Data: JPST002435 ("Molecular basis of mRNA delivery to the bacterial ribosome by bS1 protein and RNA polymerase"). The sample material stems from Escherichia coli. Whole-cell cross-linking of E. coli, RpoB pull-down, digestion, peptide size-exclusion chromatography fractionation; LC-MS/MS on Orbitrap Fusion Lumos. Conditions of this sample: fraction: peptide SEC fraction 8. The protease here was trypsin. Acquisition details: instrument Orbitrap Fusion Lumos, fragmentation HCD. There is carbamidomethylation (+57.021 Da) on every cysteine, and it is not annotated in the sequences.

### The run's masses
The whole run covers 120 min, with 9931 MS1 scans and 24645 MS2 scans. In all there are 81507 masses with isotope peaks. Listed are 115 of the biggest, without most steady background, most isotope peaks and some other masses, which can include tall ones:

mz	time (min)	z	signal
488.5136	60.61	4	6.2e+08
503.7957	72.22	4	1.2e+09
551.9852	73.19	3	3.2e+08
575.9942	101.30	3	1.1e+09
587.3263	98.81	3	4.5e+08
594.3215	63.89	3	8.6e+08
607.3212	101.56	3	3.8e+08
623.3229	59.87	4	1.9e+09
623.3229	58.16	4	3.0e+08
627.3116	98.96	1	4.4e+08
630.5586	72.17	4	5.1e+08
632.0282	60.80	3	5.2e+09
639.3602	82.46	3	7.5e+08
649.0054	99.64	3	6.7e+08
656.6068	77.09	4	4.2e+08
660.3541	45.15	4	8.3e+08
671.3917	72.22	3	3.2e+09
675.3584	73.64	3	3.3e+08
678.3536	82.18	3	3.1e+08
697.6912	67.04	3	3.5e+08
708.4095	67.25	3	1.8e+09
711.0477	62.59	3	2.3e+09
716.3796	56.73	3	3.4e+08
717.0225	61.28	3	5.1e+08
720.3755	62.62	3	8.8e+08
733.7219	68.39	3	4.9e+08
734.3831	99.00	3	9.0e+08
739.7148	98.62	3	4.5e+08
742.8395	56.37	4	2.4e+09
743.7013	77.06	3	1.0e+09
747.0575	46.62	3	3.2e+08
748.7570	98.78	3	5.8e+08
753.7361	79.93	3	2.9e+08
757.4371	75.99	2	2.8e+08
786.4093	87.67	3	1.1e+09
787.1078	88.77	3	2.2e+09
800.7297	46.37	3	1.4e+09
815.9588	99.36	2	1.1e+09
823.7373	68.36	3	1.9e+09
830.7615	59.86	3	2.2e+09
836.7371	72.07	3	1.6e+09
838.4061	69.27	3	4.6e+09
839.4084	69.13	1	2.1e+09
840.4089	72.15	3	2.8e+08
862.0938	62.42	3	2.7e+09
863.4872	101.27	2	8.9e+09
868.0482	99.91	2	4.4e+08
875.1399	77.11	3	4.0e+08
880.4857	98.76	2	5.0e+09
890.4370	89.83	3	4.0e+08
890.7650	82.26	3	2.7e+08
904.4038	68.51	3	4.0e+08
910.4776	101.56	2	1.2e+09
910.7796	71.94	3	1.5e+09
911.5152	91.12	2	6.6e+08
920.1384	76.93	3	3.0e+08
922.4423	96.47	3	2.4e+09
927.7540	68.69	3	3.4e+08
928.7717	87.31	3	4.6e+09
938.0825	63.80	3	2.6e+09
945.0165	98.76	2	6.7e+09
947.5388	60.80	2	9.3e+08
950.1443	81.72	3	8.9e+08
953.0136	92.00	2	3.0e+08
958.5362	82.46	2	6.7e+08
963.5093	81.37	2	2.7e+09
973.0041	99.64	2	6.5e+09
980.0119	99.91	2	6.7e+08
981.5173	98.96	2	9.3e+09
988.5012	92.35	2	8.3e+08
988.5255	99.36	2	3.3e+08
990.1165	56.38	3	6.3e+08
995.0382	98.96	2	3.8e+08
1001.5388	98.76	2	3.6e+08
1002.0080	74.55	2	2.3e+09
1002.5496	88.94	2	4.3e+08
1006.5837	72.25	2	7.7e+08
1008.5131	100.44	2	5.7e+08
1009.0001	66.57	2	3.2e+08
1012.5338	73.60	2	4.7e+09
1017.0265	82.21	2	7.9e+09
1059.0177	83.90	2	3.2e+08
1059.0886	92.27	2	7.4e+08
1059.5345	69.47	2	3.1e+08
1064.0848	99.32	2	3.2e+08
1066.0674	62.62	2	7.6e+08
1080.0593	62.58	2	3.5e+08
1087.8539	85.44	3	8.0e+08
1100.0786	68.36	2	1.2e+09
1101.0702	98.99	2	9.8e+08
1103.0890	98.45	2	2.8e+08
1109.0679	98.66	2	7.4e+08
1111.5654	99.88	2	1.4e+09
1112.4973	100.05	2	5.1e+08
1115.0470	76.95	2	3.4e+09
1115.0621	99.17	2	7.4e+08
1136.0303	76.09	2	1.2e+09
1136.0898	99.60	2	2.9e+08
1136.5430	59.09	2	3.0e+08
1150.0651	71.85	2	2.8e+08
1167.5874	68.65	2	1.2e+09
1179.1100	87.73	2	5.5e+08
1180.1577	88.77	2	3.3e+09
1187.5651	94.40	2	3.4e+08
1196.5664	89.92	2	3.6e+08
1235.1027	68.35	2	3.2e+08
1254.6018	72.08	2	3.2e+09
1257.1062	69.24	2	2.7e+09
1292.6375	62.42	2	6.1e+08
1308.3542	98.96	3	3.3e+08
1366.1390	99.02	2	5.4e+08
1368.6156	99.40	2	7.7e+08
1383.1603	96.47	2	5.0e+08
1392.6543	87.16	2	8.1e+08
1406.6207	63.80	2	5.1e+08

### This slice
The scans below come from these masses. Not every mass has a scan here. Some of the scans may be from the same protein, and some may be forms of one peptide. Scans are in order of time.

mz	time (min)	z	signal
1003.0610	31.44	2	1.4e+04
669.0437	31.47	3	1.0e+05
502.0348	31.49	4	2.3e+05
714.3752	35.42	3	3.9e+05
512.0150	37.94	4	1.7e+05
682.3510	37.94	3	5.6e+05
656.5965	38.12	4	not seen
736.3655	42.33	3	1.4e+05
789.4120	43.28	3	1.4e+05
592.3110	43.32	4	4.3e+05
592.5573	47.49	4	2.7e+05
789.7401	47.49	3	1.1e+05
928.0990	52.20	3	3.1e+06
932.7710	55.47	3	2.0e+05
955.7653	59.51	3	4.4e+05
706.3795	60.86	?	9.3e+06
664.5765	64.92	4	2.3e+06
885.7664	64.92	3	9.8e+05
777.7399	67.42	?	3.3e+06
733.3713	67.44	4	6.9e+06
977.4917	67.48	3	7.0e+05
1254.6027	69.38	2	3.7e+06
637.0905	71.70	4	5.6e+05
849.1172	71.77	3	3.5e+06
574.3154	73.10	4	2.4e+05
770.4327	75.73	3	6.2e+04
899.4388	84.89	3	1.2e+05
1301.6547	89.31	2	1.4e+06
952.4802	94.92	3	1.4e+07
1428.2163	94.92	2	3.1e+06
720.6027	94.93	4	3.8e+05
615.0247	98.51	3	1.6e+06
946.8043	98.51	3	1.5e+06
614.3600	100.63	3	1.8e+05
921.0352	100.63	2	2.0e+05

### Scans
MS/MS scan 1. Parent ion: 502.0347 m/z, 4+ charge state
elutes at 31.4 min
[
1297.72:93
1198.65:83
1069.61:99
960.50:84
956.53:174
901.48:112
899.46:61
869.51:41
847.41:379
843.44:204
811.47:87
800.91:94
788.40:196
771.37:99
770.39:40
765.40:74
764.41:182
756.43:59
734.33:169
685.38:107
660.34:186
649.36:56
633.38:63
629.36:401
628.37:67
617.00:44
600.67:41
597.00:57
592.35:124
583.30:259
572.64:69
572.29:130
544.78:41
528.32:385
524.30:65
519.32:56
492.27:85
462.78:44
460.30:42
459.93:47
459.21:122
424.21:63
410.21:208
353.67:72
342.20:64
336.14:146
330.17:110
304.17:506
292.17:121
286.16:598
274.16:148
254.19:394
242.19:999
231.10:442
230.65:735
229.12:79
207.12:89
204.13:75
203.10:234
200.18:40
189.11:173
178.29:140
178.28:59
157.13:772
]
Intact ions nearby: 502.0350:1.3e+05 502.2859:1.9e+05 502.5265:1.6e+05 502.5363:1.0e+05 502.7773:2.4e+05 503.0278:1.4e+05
Interpreted peaks: 204.13 -> y2 +GK, 528.32 -> y5 +PNI, 756.43 -> y7 +VE, 330.17 -> b3 +DTL
Proposed sequence: DTLLQLLFTFGVEPNIGK [very likely]

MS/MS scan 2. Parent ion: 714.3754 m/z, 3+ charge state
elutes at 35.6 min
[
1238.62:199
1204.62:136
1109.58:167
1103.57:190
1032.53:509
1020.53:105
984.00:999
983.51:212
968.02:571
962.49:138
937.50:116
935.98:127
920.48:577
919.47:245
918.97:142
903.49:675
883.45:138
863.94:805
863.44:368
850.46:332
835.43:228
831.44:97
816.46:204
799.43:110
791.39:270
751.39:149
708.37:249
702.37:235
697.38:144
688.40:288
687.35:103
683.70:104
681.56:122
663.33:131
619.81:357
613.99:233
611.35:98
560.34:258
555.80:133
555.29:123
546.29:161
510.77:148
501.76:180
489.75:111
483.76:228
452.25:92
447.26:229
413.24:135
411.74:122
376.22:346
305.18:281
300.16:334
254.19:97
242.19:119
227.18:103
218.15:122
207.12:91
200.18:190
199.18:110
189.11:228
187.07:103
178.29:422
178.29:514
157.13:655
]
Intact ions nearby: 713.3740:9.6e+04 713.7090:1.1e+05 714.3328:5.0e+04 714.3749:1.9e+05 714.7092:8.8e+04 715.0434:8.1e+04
Interpreted peaks: 218.15 -> y2 +AK, 305.18 -> y3 +S, 376.22 -> y4 +A, 447.26 -> y5 +A, 560.34 -> y6 +L, 688.40 -> y7 +Q, 816.46 -> y8 +Q, 903.49 -> y9 +S, 452.25 -> y9²⁺, 1032.53 -> y10 +E, 1103.57 -> y11 +A, 1204.62 -> y12 +T, 227.18 -> b2 +LI, 751.39 -> b7, 850.46 -> b8 +V, 937.50 -> b9 +S, 1109.58 -> b11 +TA, 555.29 -> b11²⁺, 1238.62 -> b12 +E, 619.81 -> b12²⁺, 663.33 -> b13²⁺ +S, 791.39 -> b15²⁺ +QQ, 883.45 -> b17²⁺ +LA, 918.97 -> b18²⁺ +A, 962.49 -> b19²⁺ +S, 799.43 -> y8-NH3, 687.35 -> y14-NH3²⁺, 1020.53 -> b10-H2O, 510.77 -> b10-H2O²⁺, 546.29 -> b11-H2O²⁺, 199.18 -> a2, 708.37 -> prec-H2O³⁺, 555.80 -> b11²⁺ 13C, 919.47 -> b18²⁺ 13C
Proposed sequence: LIAHVGCVSTAESQQLAASAK [near certain]

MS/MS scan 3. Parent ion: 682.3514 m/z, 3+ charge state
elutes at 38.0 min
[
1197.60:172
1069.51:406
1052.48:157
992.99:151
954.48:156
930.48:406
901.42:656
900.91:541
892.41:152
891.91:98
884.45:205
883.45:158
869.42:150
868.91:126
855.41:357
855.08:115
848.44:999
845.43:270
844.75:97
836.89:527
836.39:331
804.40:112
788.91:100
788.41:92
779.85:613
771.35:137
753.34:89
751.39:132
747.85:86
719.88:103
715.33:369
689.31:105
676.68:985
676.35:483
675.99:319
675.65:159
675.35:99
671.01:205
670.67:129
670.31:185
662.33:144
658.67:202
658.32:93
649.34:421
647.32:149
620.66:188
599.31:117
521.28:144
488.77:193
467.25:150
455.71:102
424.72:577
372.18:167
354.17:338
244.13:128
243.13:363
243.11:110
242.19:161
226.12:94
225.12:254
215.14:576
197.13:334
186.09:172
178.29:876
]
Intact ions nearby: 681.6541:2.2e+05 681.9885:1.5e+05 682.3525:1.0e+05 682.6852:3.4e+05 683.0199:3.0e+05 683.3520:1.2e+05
Interpreted peaks: 751.39 -> y7, 848.44 -> y8 +P, 424.72 -> y8²⁺, 488.77 -> y9²⁺ +K, 719.88 -> y13²⁺, 788.41 -> y14²⁺ +H, 845.43 -> y15²⁺ +N, 930.48 -> y17²⁺ +GL, 620.66 -> y17³⁺, 658.67 -> y18³⁺ +N, 186.09 -> b2 +AN, 243.11 -> b3 +G, 883.45 -> b8, 954.48 -> b9 +A, 1069.51 -> b10 +D, 1197.60 -> b11 +K, 599.31 -> b11²⁺, 884.45 -> b17²⁺, 753.34 -> b7-NH3, 1052.48 -> b10-NH3, 676.35 -> prec-H2O³⁺, 676.68 -> prec-NH3³⁺, 788.91 -> y14²⁺ 13C
Proposed sequence: ANGLNHYLADKPTVMAAMK [near certain]

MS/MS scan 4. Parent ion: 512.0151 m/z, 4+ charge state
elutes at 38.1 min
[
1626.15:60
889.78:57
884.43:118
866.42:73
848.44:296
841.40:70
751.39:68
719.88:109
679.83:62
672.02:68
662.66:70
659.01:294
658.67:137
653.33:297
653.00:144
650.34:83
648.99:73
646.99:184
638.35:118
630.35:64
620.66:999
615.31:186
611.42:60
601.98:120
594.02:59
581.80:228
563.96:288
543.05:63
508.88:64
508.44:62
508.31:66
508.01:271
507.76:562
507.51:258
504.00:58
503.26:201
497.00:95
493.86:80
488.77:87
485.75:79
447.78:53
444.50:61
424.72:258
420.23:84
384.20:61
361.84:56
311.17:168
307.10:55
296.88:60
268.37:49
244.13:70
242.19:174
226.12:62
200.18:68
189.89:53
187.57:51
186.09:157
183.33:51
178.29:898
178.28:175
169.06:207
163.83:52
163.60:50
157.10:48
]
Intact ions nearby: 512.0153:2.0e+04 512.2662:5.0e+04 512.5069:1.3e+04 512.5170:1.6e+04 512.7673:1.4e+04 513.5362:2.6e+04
The same neutral mass as scan 3, at another charge and at about the same time. Recurring here: that scan's b2, y7, y8, y8²⁺, y9²⁺, y13²⁺, y17³⁺ and y18³⁺.
Interpreted peaks: 420.23 -> y4, 650.34 -> y6 +VM, 751.39 -> y7 +T, 848.44 -> y8 +P, 424.72 -> y8²⁺, 488.77 -> y9²⁺ +K, 581.80 -> y11²⁺ +AD, 638.35 -> y12²⁺ +L, 719.88 -> y13²⁺ +Y, 563.96 -> y15³⁺ +NH, 620.66 -> y17³⁺ +GL, 658.67 -> y18³⁺ +N, 186.09 -> b2 +AN, 169.06 -> b2-NH3, 866.42 -> b8-NH3, 507.51 -> prec-H2O⁴⁺, 507.76 -> prec-NH3⁴⁺, 244.13 -> internal-DK, 508.01 -> prec-NH3⁴⁺ 13C, 659.01 -> y18³⁺ 13C
Proposed sequence: ANGLNHYLADKPTVMAAMK [near certain]

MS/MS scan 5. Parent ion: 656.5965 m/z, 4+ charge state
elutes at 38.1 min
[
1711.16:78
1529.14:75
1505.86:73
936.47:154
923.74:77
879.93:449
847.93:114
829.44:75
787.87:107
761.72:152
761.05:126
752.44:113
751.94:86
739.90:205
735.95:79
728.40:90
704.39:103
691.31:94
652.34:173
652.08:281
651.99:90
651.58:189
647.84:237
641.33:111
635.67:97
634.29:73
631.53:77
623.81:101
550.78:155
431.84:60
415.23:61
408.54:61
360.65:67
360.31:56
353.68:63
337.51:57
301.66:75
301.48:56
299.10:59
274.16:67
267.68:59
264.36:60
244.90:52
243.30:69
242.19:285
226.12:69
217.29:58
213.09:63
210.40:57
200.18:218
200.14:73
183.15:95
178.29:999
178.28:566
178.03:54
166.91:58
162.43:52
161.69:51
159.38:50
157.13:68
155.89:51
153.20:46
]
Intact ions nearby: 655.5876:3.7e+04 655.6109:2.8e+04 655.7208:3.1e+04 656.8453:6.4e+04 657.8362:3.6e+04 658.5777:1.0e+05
Interpreted peaks: 647.84 -> y11²⁺, 704.39 -> y12²⁺ +I, 739.90 -> y13²⁺ +A, 634.29 -> b6, 691.31 -> b7 +G, 652.08 -> prec-H2O⁴⁺, 652.34 -> prec-NH3⁴⁺
Proposed sequence: EKMGSTGIGNGIAIPHGKLEEDTLR [toss-up]

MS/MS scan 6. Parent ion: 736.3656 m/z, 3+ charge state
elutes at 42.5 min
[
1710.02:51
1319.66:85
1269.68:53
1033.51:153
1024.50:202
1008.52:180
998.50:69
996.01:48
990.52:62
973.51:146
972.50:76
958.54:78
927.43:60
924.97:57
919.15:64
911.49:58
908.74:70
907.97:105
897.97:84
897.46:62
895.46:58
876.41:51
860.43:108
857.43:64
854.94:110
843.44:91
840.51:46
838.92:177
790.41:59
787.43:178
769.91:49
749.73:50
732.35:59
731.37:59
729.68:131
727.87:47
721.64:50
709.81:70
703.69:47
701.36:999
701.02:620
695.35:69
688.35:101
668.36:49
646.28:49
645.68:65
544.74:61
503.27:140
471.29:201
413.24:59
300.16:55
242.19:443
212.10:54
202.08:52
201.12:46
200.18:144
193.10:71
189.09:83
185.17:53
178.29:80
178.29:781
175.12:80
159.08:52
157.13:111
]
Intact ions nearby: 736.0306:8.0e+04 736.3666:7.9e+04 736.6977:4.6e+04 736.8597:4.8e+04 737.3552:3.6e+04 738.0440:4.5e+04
Interpreted peaks: -
Proposed sequence: none found

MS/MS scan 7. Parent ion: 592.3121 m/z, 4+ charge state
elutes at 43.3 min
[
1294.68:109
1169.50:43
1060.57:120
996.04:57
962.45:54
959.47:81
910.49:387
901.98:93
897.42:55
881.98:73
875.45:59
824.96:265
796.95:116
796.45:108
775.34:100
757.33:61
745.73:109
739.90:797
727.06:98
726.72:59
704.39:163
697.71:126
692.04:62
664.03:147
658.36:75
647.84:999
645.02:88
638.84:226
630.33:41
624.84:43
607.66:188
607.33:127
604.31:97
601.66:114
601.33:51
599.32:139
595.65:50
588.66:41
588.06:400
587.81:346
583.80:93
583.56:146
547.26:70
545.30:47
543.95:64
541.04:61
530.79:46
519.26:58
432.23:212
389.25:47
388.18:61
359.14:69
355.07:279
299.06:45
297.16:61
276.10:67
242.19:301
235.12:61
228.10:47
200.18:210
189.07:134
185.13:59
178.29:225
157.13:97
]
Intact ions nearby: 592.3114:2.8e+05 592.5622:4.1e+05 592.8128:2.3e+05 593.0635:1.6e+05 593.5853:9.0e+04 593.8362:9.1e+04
Interpreted peaks: 389.25 -> y3 +TLR, 875.45 -> y7, 1060.57 -> y9 +GK, 530.79 -> y9²⁺, 599.32 -> y10²⁺ +H, 1294.68 -> y11 +P, 647.84 -> y11²⁺, 432.23 -> y11³⁺, 704.39 -> y12²⁺ +I, 739.90 -> y13²⁺ +A, 796.45 -> y14²⁺ +I, 824.96 -> y15²⁺ +G, 881.98 -> y16²⁺ +N, 910.49 -> y17²⁺ +G, 607.33 -> y17³⁺, 645.02 -> y18³⁺ +I, 664.03 -> y19³⁺ +G, 697.71 -> y20³⁺ +T, 726.72 -> y21³⁺ +S, 545.30 -> y21⁴⁺, 745.73 -> y22³⁺ +G, 189.07 -> b2 +MG, 276.10 -> b3 +S, 547.26 -> b6 +TGI, 775.34 -> b9 +GNG, 959.47 -> b11 +IA, 638.84 -> y11-H2O²⁺, 901.98 -> y17-NH3²⁺, 359.14 -> b4-H2O, 757.33 -> b9-H2O, 519.26 -> a6, 587.81 -> prec-H2O⁴⁺, 588.06 -> prec-NH3⁴⁺, 157.13 -> internal-IA-CO, 185.13 -> internal-IA, 235.12 -> internal-PH, 242.19 -> internal-KL, 607.66 -> y17³⁺ 13C, 727.06 -> y21³⁺ 13C, 796.95 -> y14²⁺ 13C
Proposed sequence: MGSTGIGNGIAIPHGKLEEDTLR [near certain]

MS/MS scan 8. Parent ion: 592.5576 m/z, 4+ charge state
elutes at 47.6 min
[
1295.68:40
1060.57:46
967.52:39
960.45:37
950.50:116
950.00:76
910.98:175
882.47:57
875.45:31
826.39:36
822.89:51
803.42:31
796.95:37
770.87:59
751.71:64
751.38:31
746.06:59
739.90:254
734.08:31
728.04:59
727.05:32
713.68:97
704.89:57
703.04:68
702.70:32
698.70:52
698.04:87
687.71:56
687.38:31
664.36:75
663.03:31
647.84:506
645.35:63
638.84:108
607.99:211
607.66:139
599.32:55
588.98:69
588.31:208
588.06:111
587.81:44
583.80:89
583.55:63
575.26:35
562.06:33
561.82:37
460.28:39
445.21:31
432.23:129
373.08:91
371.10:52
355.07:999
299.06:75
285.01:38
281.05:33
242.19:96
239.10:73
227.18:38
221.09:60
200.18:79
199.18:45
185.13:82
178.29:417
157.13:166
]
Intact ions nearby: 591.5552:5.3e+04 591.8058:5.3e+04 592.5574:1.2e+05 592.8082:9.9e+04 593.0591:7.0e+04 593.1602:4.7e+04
Compared with scan 7, this peptide measures about 0.98 Da heavier. Recurring here: scan 7's y7, y9, y10²⁺, y11²⁺, y11³⁺ and y13²⁺. Shifted by that mass, divided by the ion's charge: that scan's b11 to 960.45, y16²⁺ to 882.47, y17²⁺ to 910.98, y17³⁺ to 607.66, y18³⁺ to 645.35.
Interpreted peaks: 875.45 -> y7, 1060.57 -> y9 +GK, 599.32 -> y10²⁺ +H, 647.84 -> y11²⁺ +P, 432.23 -> y11³⁺, 739.90 -> y13²⁺ +AI, 882.47 -> y16²⁺ +N[Deamidated]GI, 910.98 -> y17²⁺ +G, 607.66 -> y17³⁺, 967.52 -> y18²⁺ +I, 645.35 -> y18³⁺, 664.36 -> y19³⁺ +G, 698.04 -> y20³⁺ +T, 727.05 -> y21³⁺ +S, 746.06 -> y22³⁺ +G, 960.45 -> b11, 803.42 -> b17²⁺, 638.84 -> y11-H2O²⁺, 588.06 -> prec-H2O⁴⁺, 588.31 -> prec-NH3⁴⁺, 607.99 -> y17³⁺ 13C
Proposed sequence: MGSTGIGN[Deamidated]GIAIPHGKLEEDTLR [very likely]

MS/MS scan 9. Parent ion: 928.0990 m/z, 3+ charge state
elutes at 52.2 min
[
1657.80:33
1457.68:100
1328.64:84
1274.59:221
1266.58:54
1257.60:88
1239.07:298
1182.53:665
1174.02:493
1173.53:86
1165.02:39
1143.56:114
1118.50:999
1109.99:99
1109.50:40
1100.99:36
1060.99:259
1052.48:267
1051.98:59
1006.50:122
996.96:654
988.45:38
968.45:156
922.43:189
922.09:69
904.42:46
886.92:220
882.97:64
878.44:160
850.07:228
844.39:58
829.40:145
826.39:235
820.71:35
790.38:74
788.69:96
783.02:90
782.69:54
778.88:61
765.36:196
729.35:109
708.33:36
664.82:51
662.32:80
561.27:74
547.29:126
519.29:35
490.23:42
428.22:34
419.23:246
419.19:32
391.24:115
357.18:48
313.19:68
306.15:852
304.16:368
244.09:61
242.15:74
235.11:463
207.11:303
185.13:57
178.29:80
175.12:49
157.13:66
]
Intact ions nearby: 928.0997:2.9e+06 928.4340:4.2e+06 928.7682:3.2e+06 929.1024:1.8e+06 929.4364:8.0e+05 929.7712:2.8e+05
Interpreted peaks: 175.12 -> y1 +R, 304.16 -> y2 +E, 419.19 -> y3 +D, 490.23 -> y4 +A, 561.27 -> y5 +A, 708.33 -> y6 +F, 765.36 -> y7 +G, 878.44 -> y8 +L, 1006.50 -> y9 +Q, 1143.56 -> y10 +H, 1257.60 -> y11 +N, 1328.64 -> y12 +A, 664.82 -> y12²⁺, 1457.68 -> y13 +E, 729.35 -> y13²⁺, 778.88 -> y14²⁺ +V, 1657.80 -> y15 +T, 829.40 -> y15²⁺, 886.92 -> y16²⁺ +D, 968.45 -> y17²⁺ +Y, 996.96 -> y18²⁺ +G, 1060.99 -> y19²⁺ +Q, 1118.50 -> y20²⁺ +D, 1239.07 -> y22²⁺ +LQ, 826.39 -> y22³⁺, 1274.59 -> y23²⁺ +A, 850.07 -> y23³⁺, 904.42 -> y24³⁺ +Y, 235.11 -> b2 +AY, 306.15 -> b3 +A, 419.23 -> b4 +L, 547.29 -> b5 +Q, 662.32 -> b6 +D, 790.38 -> b7 +Q, 988.45 -> y18-NH3²⁺, 1051.98 -> y19-H2O²⁺, 1052.48 -> y19-NH3²⁺, 1109.50 -> y20-H2O²⁺, 1109.99 -> y20-NH3²⁺, 207.11 -> a2, 391.24 -> a4, 519.29 -> a5, 922.09 -> prec-H2O³⁺, 922.43 -> prec-NH3³⁺, 157.13 -> internal-AL-CO, 185.13 -> internal-AL, 242.15 -> internal-LQ, 244.09 -> internal-QD, 313.19 -> internal-ALQ, 357.18 -> internal-LQD, 428.22 -> internal-ALQD
Proposed sequence: AYALQDQGYDTVEANHQLGFAADER [near certain]

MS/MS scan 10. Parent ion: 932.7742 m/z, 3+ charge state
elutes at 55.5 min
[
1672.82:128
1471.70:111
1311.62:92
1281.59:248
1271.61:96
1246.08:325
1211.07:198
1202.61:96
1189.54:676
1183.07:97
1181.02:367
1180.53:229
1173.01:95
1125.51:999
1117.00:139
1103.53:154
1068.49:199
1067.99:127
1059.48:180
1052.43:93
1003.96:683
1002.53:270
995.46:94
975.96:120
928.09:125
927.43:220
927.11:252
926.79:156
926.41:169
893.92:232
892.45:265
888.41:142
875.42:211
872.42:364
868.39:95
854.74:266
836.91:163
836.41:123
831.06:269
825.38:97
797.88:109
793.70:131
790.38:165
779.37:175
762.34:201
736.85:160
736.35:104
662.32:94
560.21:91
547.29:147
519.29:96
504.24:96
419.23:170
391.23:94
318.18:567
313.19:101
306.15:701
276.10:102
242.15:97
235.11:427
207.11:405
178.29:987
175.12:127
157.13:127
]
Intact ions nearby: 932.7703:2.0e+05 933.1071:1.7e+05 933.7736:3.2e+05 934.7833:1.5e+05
Against scan 9, this peptide measures about 14.03 Da heavier. Shared peaks include that scan's b2, b3, b4, b5, b6, b7 and y1. Shifted by that mass: that scan's y4 to 504.24, y7 to 779.37, y8 to 892.45, y11 to 1271.61, y13 to 1471.70.
Interpreted peaks: 175.12 -> y1 +R, 318.18 -> y2 +E[Methyl], 504.24 -> y4 +AD, 779.37 -> y7 +GFA, 892.45 -> y8 +L, 1271.61 -> y11 +NHQ, 1471.70 -> y13 +EA, 736.35 -> y13²⁺, 836.41 -> y15²⁺ +TV, 893.92 -> y16²⁺ +D, 1003.96 -> y18²⁺ +GY, 1067.99 -> y19²⁺ +Q, 1189.54 -> y21²⁺ +QD, 1246.08 -> y22²⁺ +L, 831.06 -> y22³⁺, 1281.59 -> y23²⁺ +A, 854.74 -> y23³⁺, 235.11 -> b2 +AY, 306.15 -> b3 +A, 419.23 -> b4 +L, 547.29 -> b5 +Q, 662.32 -> b6 +D, 790.38 -> b7 +Q, 762.34 -> y7-NH3, 875.42 -> y8-NH3, 995.46 -> y18-NH3²⁺, 1059.48 -> y19-NH3²⁺, 1117.00 -> y20-NH3²⁺, 1180.53 -> y21-H2O²⁺, 1181.02 -> y21-NH3²⁺, 207.11 -> a2, 391.23 -> a4, 519.29 -> a5, 242.15 -> internal-LQ, 313.19 -> internal-ALQ, 736.85 -> y13²⁺ 13C, 836.91 -> y15²⁺ 13C, 1068.49 -> y19²⁺ 13C
Proposed sequence: AYALQDQGYDTVEANHQLGFAADE[Methyl]R [very likely]

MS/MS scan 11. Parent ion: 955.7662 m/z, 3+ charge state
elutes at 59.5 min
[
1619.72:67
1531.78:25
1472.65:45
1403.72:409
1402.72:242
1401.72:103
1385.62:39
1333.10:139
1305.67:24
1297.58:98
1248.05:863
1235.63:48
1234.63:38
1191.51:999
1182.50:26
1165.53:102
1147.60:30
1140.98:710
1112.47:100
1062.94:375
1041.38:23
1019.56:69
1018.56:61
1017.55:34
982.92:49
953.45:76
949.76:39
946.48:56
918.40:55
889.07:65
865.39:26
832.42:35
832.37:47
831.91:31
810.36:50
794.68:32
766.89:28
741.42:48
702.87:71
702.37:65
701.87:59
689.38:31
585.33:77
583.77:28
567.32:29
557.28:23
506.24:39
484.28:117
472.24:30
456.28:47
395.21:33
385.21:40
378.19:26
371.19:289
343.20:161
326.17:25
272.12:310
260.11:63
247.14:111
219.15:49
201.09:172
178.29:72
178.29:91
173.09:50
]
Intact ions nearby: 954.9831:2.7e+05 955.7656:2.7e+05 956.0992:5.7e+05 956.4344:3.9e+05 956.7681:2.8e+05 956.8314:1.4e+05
Interpreted peaks: 953.45 -> y7, 1165.53 -> y9 +PD, 1385.62 -> y11 +GY, 1472.65 -> y12 +S, 1619.72 -> y13 +F, 810.36 -> y13²⁺, 918.40 -> y15²⁺ +TD, 982.92 -> y16²⁺ +E, 1062.94 -> y17²⁺ +C, 1112.47 -> y18²⁺ +V, 1140.98 -> y19²⁺ +G, 1191.51 -> y20²⁺ +T, 1248.05 -> y21²⁺ +I, 1297.58 -> y22²⁺ +V, 865.39 -> y22³⁺, 1333.10 -> y23²⁺ +A, 889.07 -> y23³⁺, 201.09 -> b2 +AE, 272.12 -> b3 +A, 371.19 -> b4 +V, 484.28 -> b5 +I, 585.33 -> b6 +T, 741.42 -> b8 +GV, 1182.50 -> y20-H2O²⁺, 567.32 -> b6-H2O, 173.09 -> a2, 343.20 -> a4, 456.28 -> a5, 949.76 -> prec-H2O³⁺, 219.15 -> internal-FV-CO, 247.14 -> internal-FV, 260.11 -> internal-VC
Proposed sequence: AEAVITGVCETDFSGYPDCRDEFVK [near certain]

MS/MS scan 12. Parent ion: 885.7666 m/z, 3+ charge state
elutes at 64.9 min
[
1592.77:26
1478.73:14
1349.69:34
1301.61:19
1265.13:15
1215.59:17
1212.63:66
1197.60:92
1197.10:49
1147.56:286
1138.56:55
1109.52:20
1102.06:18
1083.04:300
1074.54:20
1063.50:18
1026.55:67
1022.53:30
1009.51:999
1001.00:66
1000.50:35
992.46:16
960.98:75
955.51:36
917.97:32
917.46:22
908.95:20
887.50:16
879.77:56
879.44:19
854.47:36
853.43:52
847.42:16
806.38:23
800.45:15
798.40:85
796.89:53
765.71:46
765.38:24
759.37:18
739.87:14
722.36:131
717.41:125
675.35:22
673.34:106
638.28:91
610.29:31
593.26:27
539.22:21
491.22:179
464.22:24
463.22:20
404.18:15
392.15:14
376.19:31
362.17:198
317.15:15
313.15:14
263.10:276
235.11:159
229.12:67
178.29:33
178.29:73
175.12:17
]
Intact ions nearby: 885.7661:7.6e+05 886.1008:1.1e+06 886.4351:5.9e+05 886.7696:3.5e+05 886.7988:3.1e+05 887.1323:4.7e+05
Interpreted peaks: 175.12 -> y1 +R, 717.41 -> y6, 854.47 -> y7 +H, 955.51 -> y8 +T, 1026.55 -> y9 +A, 1212.63 -> y10 +W, 1349.69 -> y11 +H, 675.35 -> y11²⁺, 1478.73 -> y12 +E, 739.87 -> y12²⁺, 1592.77 -> y13 +N, 796.89 -> y13²⁺, 853.43 -> y14²⁺ +I, 917.46 -> y15²⁺ +Q, 960.98 -> y16²⁺ +S, 1009.51 -> y17²⁺ +P, 1083.04 -> y18²⁺ +F, 1147.56 -> y19²⁺ +E, 765.38 -> y19³⁺, 1197.10 -> y20²⁺ +V, 798.40 -> y20³⁺, 847.42 -> y21³⁺ +F, 263.10 -> b2 +DF, 362.17 -> b3 +V, 491.22 -> b4 +E, 638.28 -> b5 +F, 908.95 -> y15-NH3²⁺, 1000.50 -> y17-H2O²⁺, 1001.00 -> y17-NH3²⁺, 1138.56 -> y19-H2O²⁺, 235.11 -> a2, 463.22 -> a4, 610.29 -> a5, 879.77 -> prec-H2O³⁺, 229.12 -> internal-VE, 313.15 -> internal-PSQ, 376.19 -> internal-FVE, 765.71 -> y19³⁺ 13C, 917.97 -> y15²⁺ 13C, 1197.60 -> y20²⁺ 13C
Proposed sequence: DFVEFPSQINEHWATHPQVFAR [near certain]

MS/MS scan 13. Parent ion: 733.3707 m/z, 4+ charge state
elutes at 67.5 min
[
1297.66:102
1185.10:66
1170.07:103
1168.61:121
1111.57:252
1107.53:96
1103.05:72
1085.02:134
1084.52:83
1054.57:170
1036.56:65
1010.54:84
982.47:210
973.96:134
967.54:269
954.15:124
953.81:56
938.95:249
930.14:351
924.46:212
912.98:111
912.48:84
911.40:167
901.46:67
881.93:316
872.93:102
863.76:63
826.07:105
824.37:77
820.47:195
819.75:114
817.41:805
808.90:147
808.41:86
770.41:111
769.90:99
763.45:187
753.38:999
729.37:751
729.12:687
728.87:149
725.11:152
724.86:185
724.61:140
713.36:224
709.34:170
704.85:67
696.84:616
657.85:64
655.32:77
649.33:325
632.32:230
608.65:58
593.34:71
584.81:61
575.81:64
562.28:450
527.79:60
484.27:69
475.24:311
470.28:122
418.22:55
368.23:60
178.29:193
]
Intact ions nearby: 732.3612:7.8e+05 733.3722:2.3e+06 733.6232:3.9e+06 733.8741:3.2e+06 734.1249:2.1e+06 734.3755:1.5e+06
Interpreted peaks: 418.22 -> y3 +GWR, 475.24 -> y4 +G, 562.28 -> y5 +S, 709.34 -> y6 +F, 824.37 -> y7 +D, 911.40 -> y8 +S, 1107.53 -> y10 +PV, 632.32 -> y11²⁺ +R, 696.84 -> y12²⁺ +E, 753.38 -> y13²⁺ +L, 817.41 -> y14²⁺ +Q, 881.93 -> y15²⁺ +E, 938.95 -> y16²⁺ +N, 982.47 -> y17²⁺ +S, 655.32 -> y17³⁺, 1084.52 -> y19²⁺ +GF, 930.14 -> y25³⁺, 953.81 -> y26³⁺ +A, 593.34 -> b6, 763.45 -> b8 +GL, 820.47 -> b9 +G, 967.54 -> b10 +F, 484.27 -> b10²⁺, 1054.57 -> b11 +S, 527.79 -> b11²⁺, 1168.61 -> b12 +N, 584.81 -> b12²⁺, 1297.66 -> b13 +E, 649.33 -> b13²⁺, 713.36 -> b14²⁺ +Q, 769.90 -> b15²⁺ +L, 912.48 -> b17²⁺ +ER, 608.65 -> b17³⁺, 1010.54 -> b19²⁺ +PV, 1111.57 -> b21²⁺ +SD, 1185.10 -> b22²⁺ +F, 808.41 -> y14-H2O²⁺, 808.90 -> y14-NH3²⁺, 872.93 -> y15-H2O²⁺, 973.96 -> y17-NH3²⁺, 1036.56 -> b11-H2O, 575.81 -> b12-H2O²⁺, 704.85 -> b14-NH3²⁺, 1103.05 -> b21-NH3²⁺, 728.87 -> prec-H2O⁴⁺, 729.12 -> prec-NH3⁴⁺, 729.37 -> prec-NH3⁴⁺ 13C, 770.41 -> b15²⁺ 13C, 912.98 -> b17²⁺ 13C, 954.15 -> y26³⁺ 13C, 1085.02 -> y19²⁺ 13C
Proposed sequence: AASLLHGLGFSNEQLERPVSDFSGGWR [near certain]

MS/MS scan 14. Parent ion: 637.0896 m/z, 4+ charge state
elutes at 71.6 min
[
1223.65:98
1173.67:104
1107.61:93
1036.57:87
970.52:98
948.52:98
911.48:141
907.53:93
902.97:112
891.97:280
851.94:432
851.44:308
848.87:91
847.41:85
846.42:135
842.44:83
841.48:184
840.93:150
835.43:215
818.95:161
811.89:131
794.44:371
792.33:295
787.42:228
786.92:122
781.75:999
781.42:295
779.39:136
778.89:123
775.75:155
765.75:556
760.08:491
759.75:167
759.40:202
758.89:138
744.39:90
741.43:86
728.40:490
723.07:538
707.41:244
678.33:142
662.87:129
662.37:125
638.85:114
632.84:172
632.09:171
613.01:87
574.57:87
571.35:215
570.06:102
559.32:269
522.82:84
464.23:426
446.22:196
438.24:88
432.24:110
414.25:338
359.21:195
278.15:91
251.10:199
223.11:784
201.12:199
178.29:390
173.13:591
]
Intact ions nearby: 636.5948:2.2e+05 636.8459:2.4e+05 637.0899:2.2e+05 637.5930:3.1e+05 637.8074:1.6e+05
Interpreted peaks: 571.35 -> y5, 778.89 -> y13²⁺, 835.43 -> y14²⁺ +I, 891.97 -> y15²⁺ +L, 948.52 -> y16²⁺ +I, 723.07 -> y19³⁺ +GTL, 765.75 -> y20³⁺ +Q, 574.57 -> y20⁴⁺, 251.10 -> b2 +SY, 223.11 -> a2, 632.84 -> prec-NH3⁴⁺, 779.39 -> y13²⁺ 13C
Proposed sequence: SYQGTLILISHDRDFLDPIVDK [very likely]

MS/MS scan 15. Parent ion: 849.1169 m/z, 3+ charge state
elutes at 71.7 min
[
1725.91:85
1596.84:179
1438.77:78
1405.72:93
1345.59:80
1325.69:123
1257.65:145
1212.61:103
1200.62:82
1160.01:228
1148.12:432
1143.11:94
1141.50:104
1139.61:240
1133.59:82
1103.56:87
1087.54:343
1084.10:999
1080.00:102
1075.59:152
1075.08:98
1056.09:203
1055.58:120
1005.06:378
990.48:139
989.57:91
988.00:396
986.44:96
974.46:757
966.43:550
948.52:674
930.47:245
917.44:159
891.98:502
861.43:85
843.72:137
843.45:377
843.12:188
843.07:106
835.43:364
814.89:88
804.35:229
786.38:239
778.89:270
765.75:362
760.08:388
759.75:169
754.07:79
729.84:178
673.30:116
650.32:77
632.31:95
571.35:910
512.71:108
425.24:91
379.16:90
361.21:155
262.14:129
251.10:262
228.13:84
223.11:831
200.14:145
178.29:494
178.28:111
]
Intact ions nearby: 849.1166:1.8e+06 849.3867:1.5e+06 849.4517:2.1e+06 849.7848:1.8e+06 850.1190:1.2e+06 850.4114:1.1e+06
The same neutral mass as scan 14, in a different charge state and at about the same time. Shared peaks include that scan's b2, y5, y13²⁺, y14²⁺, y15²⁺, y16²⁺ and y20³⁺.
Interpreted peaks: 262.14 -> y2 +DK, 361.21 -> y3 +V, 571.35 -> y5 +PI, 778.89 -> y13²⁺, 835.43 -> y14²⁺ +I, 891.98 -> y15²⁺ +L, 948.52 -> y16²⁺ +I, 1005.06 -> y17²⁺ +L, 1055.58 -> y18²⁺ +T, 1084.10 -> y19²⁺ +G, 1148.12 -> y20²⁺ +Q, 765.75 -> y20³⁺, 251.10 -> b2 +SY, 379.16 -> b3 +Q, 650.32 -> b6 +GTL, 989.57 -> b9 +ILI, 988.00 -> b17²⁺, 1200.62 -> y10-NH3, 1075.08 -> y19-H2O²⁺, 1075.59 -> y19-NH3²⁺, 1139.61 -> y20-NH3²⁺, 632.31 -> b6-H2O, 223.11 -> a2, 843.12 -> prec-H2O³⁺, 843.45 -> prec-NH3³⁺, 425.24 -> internal-DPIV, 1056.09 -> y18²⁺ 13C
Proposed sequence: SYQGTLILISHDRDFLDPIVDK [near certain]

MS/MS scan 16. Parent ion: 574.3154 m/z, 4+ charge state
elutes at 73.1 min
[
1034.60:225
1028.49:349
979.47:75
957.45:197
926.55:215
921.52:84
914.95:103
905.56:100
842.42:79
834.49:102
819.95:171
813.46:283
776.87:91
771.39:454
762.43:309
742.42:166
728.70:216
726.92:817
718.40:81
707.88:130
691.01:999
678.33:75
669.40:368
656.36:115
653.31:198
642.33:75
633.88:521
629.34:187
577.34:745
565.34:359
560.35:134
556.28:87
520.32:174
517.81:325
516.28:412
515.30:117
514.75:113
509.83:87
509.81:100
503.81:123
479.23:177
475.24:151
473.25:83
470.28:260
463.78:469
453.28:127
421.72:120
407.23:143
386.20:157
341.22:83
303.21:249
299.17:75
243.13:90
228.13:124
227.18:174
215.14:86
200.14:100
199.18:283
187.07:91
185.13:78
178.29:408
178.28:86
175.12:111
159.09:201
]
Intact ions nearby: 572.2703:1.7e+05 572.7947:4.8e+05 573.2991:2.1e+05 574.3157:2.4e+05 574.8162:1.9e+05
Interpreted peaks: 175.12 -> y1 +R, 303.21 -> y2 +K, 515.30 -> y4 +PD, 629.34 -> y5 +N, 742.42 -> y6 +I, 813.46 -> y7 +A, 407.23 -> y7²⁺, 926.55 -> y8 +L, 463.78 -> y8²⁺, 520.32 -> y9²⁺ +L, 577.34 -> y10²⁺ +N, 633.88 -> y11²⁺ +L, 669.40 -> y12²⁺ +A, 726.92 -> y13²⁺ +D, 762.43 -> y14²⁺ +A, 819.95 -> y15²⁺ +D, 470.28 -> b4, 656.36 -> b5 +W, 771.39 -> b6 +D, 386.20 -> b6²⁺, 842.42 -> b7 +A, 421.72 -> b7²⁺, 957.45 -> b8 +D, 479.23 -> b8²⁺, 1028.49 -> b9 +A, 514.75 -> b9²⁺, 718.40 -> y13-NH3²⁺, 185.13 -> internal-AL, 187.07 -> internal-DA, 199.18 -> internal-LL-CO, 200.14 -> internal-LN-CO, 227.18 -> internal-LL, 228.13 -> internal-LN, 299.17 -> internal-ALN, 341.22 -> internal-LNL, 159.09 -> imm W
Proposed sequence: KPMLWDADALNLLAINPDKR [near certain]

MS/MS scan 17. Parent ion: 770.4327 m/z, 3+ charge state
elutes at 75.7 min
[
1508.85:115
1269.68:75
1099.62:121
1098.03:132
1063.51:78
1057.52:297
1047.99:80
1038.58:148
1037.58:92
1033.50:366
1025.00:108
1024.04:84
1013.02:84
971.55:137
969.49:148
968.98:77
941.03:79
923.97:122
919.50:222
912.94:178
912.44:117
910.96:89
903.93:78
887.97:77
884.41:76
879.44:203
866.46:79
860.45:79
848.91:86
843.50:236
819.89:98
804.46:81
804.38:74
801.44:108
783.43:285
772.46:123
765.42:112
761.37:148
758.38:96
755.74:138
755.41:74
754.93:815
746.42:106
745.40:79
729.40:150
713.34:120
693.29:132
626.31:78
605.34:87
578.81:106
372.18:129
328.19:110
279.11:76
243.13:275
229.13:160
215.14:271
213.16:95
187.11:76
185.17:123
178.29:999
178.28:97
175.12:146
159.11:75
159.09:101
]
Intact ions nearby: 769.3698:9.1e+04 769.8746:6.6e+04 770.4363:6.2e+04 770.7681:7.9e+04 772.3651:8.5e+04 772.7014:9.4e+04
Interpreted peaks: 772.46 -> y7, 843.50 -> y8 +A, 971.55 -> y9 +Q, 1099.62 -> y10 +Q, 1508.85 -> y14, 754.93 -> y14²⁺, 804.46 -> y15²⁺ +V, 941.03 -> y18²⁺ +TAT, 187.11 -> b2 +SV, 801.44 -> b8, 605.34 -> y11-H2O²⁺, 746.42 -> y14-NH3²⁺, 783.43 -> b8-H2O, 159.11 -> a2
Proposed sequence: SVIETATVPLAQQQADALLNVK [very likely]

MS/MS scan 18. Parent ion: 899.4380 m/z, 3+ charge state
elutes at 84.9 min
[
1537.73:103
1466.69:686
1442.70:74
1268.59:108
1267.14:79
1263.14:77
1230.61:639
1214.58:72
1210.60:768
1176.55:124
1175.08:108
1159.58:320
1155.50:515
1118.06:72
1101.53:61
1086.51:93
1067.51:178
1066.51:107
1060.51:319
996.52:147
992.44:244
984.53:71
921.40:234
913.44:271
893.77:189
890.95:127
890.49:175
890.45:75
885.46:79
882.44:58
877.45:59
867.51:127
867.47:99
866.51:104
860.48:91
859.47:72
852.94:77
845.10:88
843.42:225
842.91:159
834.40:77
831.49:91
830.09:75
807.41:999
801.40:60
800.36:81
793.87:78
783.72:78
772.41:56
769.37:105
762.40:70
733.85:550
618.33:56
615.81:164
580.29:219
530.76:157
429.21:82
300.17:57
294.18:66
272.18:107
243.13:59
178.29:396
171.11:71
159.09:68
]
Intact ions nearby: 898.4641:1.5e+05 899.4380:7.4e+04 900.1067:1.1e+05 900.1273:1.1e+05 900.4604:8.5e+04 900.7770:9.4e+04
Interpreted peaks: 921.40 -> y7, 992.44 -> y8 +A, 1155.50 -> y9 +Y, 1268.59 -> y10 +L, 1466.69 -> y12 +PT, 733.85 -> y12²⁺, 1537.73 -> y13 +A, 769.37 -> y13²⁺, 800.36 -> b8, 913.44 -> b9 +I, 1060.51 -> b10 +F, 530.76 -> b10²⁺, 1159.58 -> b11 +V, 580.29 -> b11²⁺, 1230.61 -> b12 +A, 615.81 -> b12²⁺, 852.94 -> b16²⁺, 1101.53 -> y19-NH3²⁺, 762.40 -> b15-H2O²⁺, 893.77 -> prec-NH3³⁺, 171.11 -> internal-VA
Proposed sequence: AFGAMHNAIFVAPTLYAYDFYADK [very likely]

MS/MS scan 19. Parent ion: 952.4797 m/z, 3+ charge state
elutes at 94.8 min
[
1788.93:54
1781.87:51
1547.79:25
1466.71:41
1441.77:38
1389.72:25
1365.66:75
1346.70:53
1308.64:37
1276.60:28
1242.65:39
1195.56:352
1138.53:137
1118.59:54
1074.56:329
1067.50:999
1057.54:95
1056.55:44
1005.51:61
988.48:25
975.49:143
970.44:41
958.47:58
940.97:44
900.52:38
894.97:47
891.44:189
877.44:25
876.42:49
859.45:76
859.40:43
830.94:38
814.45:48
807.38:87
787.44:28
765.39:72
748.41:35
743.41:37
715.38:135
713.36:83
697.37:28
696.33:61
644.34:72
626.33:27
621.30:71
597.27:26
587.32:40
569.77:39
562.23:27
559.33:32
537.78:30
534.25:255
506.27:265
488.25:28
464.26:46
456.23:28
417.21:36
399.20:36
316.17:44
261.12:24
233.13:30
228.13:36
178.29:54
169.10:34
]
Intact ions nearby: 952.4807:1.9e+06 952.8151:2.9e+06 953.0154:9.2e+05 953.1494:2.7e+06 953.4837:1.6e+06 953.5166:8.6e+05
Interpreted peaks: 506.27 -> y4, 621.30 -> y5 +D, 807.38 -> y6 +W, 970.44 -> y7 +Y, 1067.50 -> y8 +P, 534.25 -> y8²⁺, 1138.53 -> y9 +A, 569.77 -> y9²⁺, 1195.56 -> y10 +G, 1308.64 -> y11 +L, 1365.66 -> y12 +G, 1466.71 -> y13 +T, 1781.87 -> y16 +PAF, 891.44 -> y16²⁺, 940.97 -> y17²⁺ +V, 228.13 -> b2 +VQ, 713.36 -> b7, 876.42 -> b8 +Y, 975.49 -> b9 +V, 1074.56 -> b10 +V, 1242.65 -> b12 +PA, 1389.72 -> b13 +F, 1547.79 -> b15 +TG, 1788.93 -> b18 +LGA, 597.27 -> b6-NH3, 696.33 -> b7-NH3, 859.40 -> b8-NH3, 958.47 -> b9-NH3, 1056.55 -> b10-H2O, 1057.54 -> b10-NH3, 169.10 -> internal-PA, 233.13 -> internal-PY-CO, 261.12 -> internal-PY, 316.17 -> internal-PAF, 417.21 -> internal-PAFT, 562.23 -> internal-PYWD, 587.32 -> internal-PAFTGL
Proposed sequence: VQNTNGVYVVPAFTGLGAPYWDPYAR [near certain]

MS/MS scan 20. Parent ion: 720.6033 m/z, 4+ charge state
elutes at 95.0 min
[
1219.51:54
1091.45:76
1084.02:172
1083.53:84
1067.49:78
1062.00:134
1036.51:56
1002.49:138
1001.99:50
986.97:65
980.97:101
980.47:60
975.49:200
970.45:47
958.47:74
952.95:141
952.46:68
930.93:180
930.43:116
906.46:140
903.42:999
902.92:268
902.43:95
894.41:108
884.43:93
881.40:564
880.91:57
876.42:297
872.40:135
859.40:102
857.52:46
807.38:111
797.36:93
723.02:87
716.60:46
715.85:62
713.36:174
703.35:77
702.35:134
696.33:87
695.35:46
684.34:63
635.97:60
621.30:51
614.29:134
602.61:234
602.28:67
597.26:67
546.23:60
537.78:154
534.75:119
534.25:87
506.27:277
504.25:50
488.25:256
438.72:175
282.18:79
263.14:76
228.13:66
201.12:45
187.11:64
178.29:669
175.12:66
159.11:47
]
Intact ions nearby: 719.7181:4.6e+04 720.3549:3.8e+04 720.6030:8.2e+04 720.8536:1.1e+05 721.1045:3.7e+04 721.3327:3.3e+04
Interpreted peaks: -
Proposed sequence: no confident match

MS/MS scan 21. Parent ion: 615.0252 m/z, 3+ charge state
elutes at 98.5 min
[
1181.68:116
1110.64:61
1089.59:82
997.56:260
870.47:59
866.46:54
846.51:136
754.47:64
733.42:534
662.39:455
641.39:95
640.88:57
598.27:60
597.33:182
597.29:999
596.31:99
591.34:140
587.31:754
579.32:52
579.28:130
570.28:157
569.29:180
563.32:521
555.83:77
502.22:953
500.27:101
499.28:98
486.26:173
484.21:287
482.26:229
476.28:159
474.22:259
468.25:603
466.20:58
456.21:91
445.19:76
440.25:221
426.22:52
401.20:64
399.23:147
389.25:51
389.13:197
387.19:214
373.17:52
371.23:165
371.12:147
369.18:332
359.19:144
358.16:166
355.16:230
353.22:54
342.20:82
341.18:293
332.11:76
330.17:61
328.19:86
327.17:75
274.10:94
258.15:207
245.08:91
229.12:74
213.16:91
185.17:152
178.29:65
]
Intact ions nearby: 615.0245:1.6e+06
Interpreted peaks: 389.25 -> y3 +LTR, 476.28 -> y4 +S, 563.32 -> y5 +S, 662.39 -> y6 +V, 733.42 -> y7 +A, 846.51 -> y8 +L, 1089.59 -> y10 +NE, 213.16 -> b2 +VL, 328.19 -> b3 +D, 641.39 -> b6 +VTL, 754.47 -> b7 +L, 997.56 -> b9 +NE, 1110.64 -> b10 +L, 1181.68 -> b11 +A, 185.17 -> a2, 258.15 -> internal-AVS, 371.23 -> internal-LAVS
Proposed sequence: VLDVTLLNELAVSSLTR [near certain]

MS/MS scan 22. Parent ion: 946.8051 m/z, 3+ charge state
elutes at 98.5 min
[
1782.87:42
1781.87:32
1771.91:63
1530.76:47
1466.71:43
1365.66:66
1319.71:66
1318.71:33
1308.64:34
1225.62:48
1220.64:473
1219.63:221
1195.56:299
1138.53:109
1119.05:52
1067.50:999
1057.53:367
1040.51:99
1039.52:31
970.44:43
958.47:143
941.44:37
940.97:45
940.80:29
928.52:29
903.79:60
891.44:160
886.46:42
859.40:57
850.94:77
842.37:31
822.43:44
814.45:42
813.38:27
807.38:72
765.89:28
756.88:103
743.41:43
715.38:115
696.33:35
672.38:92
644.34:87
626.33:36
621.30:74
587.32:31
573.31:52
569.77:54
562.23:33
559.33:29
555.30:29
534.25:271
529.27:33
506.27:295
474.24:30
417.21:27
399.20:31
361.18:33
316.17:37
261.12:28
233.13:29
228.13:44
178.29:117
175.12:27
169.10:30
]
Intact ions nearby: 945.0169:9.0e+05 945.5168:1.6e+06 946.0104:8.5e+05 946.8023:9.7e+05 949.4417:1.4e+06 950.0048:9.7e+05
Interpreted peaks: 175.12 -> y1 +R, 506.27 -> y4 +PYA, 621.30 -> y5 +D, 807.38 -> y6 +W, 970.44 -> y7 +Y, 1067.50 -> y8 +P, 534.25 -> y8²⁺, 1138.53 -> y9 +A, 569.77 -> y9²⁺, 1195.56 -> y10 +G, 1308.64 -> y11 +L, 1365.66 -> y12 +G, 1466.71 -> y13 +T, 1781.87 -> y16 +PAF, 891.44 -> y16²⁺, 940.97 -> y17²⁺ +V, 228.13 -> b2 +VQ, 696.33 -> b7, 859.40 -> b8 +Y, 958.47 -> b9 +V, 1057.53 -> b10 +V, 1225.62 -> b12 +PA, 1530.76 -> b15 +FTG, 1771.91 -> b18 +LGA, 842.37 -> b8-NH3, 941.44 -> b9-NH3, 1039.52 -> b10-H2O, 1040.51 -> b10-NH3, 940.80 -> prec-H2O³⁺, 169.10 -> internal-PA, 233.13 -> internal-PY-CO, 261.12 -> internal-PY, 316.17 -> internal-PAF, 417.21 -> internal-PAFT, 474.24 -> internal-PAFTG, 562.23 -> internal-PYWD, 587.32 -> internal-PAFTGL, 1782.87 -> y16 13C
Proposed sequence: VQN[Ammonia-loss]TNGVYVVPAFTGLGAPYWDPYAR [long shot]; or VQNTN[Ammonia-loss]GVYVVPAFTGLGAPYWDPYAR [long shot]
The site of the modification is ambiguous.

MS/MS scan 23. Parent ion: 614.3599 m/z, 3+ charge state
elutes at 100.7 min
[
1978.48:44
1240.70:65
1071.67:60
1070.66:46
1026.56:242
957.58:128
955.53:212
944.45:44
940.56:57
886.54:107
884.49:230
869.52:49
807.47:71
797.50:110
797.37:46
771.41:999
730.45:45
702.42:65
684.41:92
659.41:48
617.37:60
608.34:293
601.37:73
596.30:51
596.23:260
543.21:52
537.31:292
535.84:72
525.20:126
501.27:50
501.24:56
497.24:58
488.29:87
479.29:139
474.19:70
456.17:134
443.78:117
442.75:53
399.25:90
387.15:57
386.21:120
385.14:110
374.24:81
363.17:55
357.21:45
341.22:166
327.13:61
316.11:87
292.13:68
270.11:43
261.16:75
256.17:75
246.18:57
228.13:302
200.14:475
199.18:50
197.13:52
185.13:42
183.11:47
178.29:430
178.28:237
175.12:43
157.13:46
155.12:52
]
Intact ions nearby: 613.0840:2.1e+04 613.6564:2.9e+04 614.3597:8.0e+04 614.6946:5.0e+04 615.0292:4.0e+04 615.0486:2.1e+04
Interpreted peaks: 246.18 -> y2 +VK, 374.24 -> y3 +Q, 537.31 -> y4 +Y, 608.34 -> y5 +A, 771.41 -> y6 +Y, 386.21 -> y6²⁺, 884.49 -> y7 +I, 442.75 -> y7²⁺, 955.53 -> y8 +A, 1026.56 -> y9 +A, 1240.70 -> y11 +TL, 807.47 -> y14²⁺ +LFL, 228.13 -> b2 +NI, 341.22 -> b3 +L, 488.29 -> b4 +F, 601.37 -> b5 +L, 702.42 -> b6 +T, 886.54 -> b8 +LA, 957.58 -> b9 +A, 1070.66 -> b10 +I, 357.21 -> y3-NH3, 684.41 -> b6-H2O, 797.50 -> b7-H2O, 869.52 -> b8-NH3, 940.56 -> b9-NH3, 200.14 -> a2, 157.13 -> internal-LA-CO, 185.13 -> internal-LA, 256.17 -> internal-LAA, 261.16 -> internal-LF, 292.13 -> internal-YQ, 363.17 -> internal-AYQ, 1071.67 -> b10 13C
Proposed sequence: NILFLTLAAIYAYQVK [near certain]

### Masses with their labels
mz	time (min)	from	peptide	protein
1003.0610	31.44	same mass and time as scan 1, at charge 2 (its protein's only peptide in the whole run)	DTLLQLLFTFGVEPNIGK	epmA (rests on one peptide)
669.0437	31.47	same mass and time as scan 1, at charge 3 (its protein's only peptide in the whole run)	DTLLQLLFTFGVEPNIGK	epmA (rests on one peptide)
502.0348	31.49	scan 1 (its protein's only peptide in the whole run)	DTLLQLLFTFGVEPNIGK	epmA (rests on one peptide)
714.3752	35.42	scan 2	LIAHVGCVSTAESQQLAASAK	nanA
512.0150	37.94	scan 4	ANGLNHYLADKPTVMAAMK	queC
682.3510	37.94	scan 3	ANGLNHYLADKPTVMAAMK	queC
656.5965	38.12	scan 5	EKMGSTGIGNGIAIPHGKLEEDTLR (uncertain)	ptsN, if the peptide is right
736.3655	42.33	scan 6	not assigned	-
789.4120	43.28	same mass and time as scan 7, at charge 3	MGSTGIGNGIAIPHGKLEEDTLR	ptsN
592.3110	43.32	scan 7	MGSTGIGNGIAIPHGKLEEDTLR	ptsN
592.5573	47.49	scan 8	MGSTGIGN[Deamidated]GIAIPHGKLEEDTLR	ptsN
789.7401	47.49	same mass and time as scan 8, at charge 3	MGSTGIGN[Deamidated]GIAIPHGKLEEDTLR	ptsN
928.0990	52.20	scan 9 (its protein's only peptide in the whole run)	AYALQDQGYDTVEANHQLGFAADER	ribA (rests on one peptide)
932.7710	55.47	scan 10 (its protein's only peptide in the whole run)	AYALQDQGYDTVEANHQLGFAADE[Methyl]R	ribA (rests on one peptide)
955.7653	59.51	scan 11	AEAVITGVCETDFSGYPDCRDEFVK	queC
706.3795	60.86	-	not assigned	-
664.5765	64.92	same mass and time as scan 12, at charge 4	DFVEFPSQINEHWATHPQVFAR	dcp
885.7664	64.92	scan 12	DFVEFPSQINEHWATHPQVFAR	dcp
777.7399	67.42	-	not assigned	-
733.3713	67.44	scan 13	AASLLHGLGFSNEQLERPVSDFSGGWR	yheS
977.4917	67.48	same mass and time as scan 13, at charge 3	AASLLHGLGFSNEQLERPVSDFSGGWR	yheS
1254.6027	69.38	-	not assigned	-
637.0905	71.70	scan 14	SYQGTLILISHDRDFLDPIVDK	yheS
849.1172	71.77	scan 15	SYQGTLILISHDRDFLDPIVDK	yheS
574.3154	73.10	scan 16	KPMLWDADALNLLAINPDKR	nnr
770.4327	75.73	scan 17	SVIETATVPLAQQQADALLNVK	oppD
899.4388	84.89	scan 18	AFGAMHNAIFVAPTLYAYDFYADK	nhaR
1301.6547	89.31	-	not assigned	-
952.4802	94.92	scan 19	VQNTNGVYVVPAFTGLGAPYWDPYAR	glpK
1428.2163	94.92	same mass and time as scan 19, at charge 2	VQNTNGVYVVPAFTGLGAPYWDPYAR	glpK
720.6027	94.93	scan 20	not assigned	-
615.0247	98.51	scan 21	VLDVTLLNELAVSSLTR	queC
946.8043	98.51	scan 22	VQN[Ammonia-loss]TNGVYVVPAFTGLGAPYWDPYAR (only a guess)	glpK, if the peptide is right
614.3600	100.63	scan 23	NILFLTLAAIYAYQVK	queC
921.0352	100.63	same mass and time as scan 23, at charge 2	NILFLTLAAIYAYQVK	queC

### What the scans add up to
- Scans 3, 4, 11, 21 and 23: 4 peptides of 7-cyano-7-deazaguanine synthase (queC, Q8XE52). These scans cover residues 60-76, 100-140 and 207-225 of its 231 residues.
- Scans 13, 14 and 15: 2 peptides of Probable ATP-binding protein YheS (yheS, P63390). These scans cover residues 129-155 and 194-215 of its 637 residues.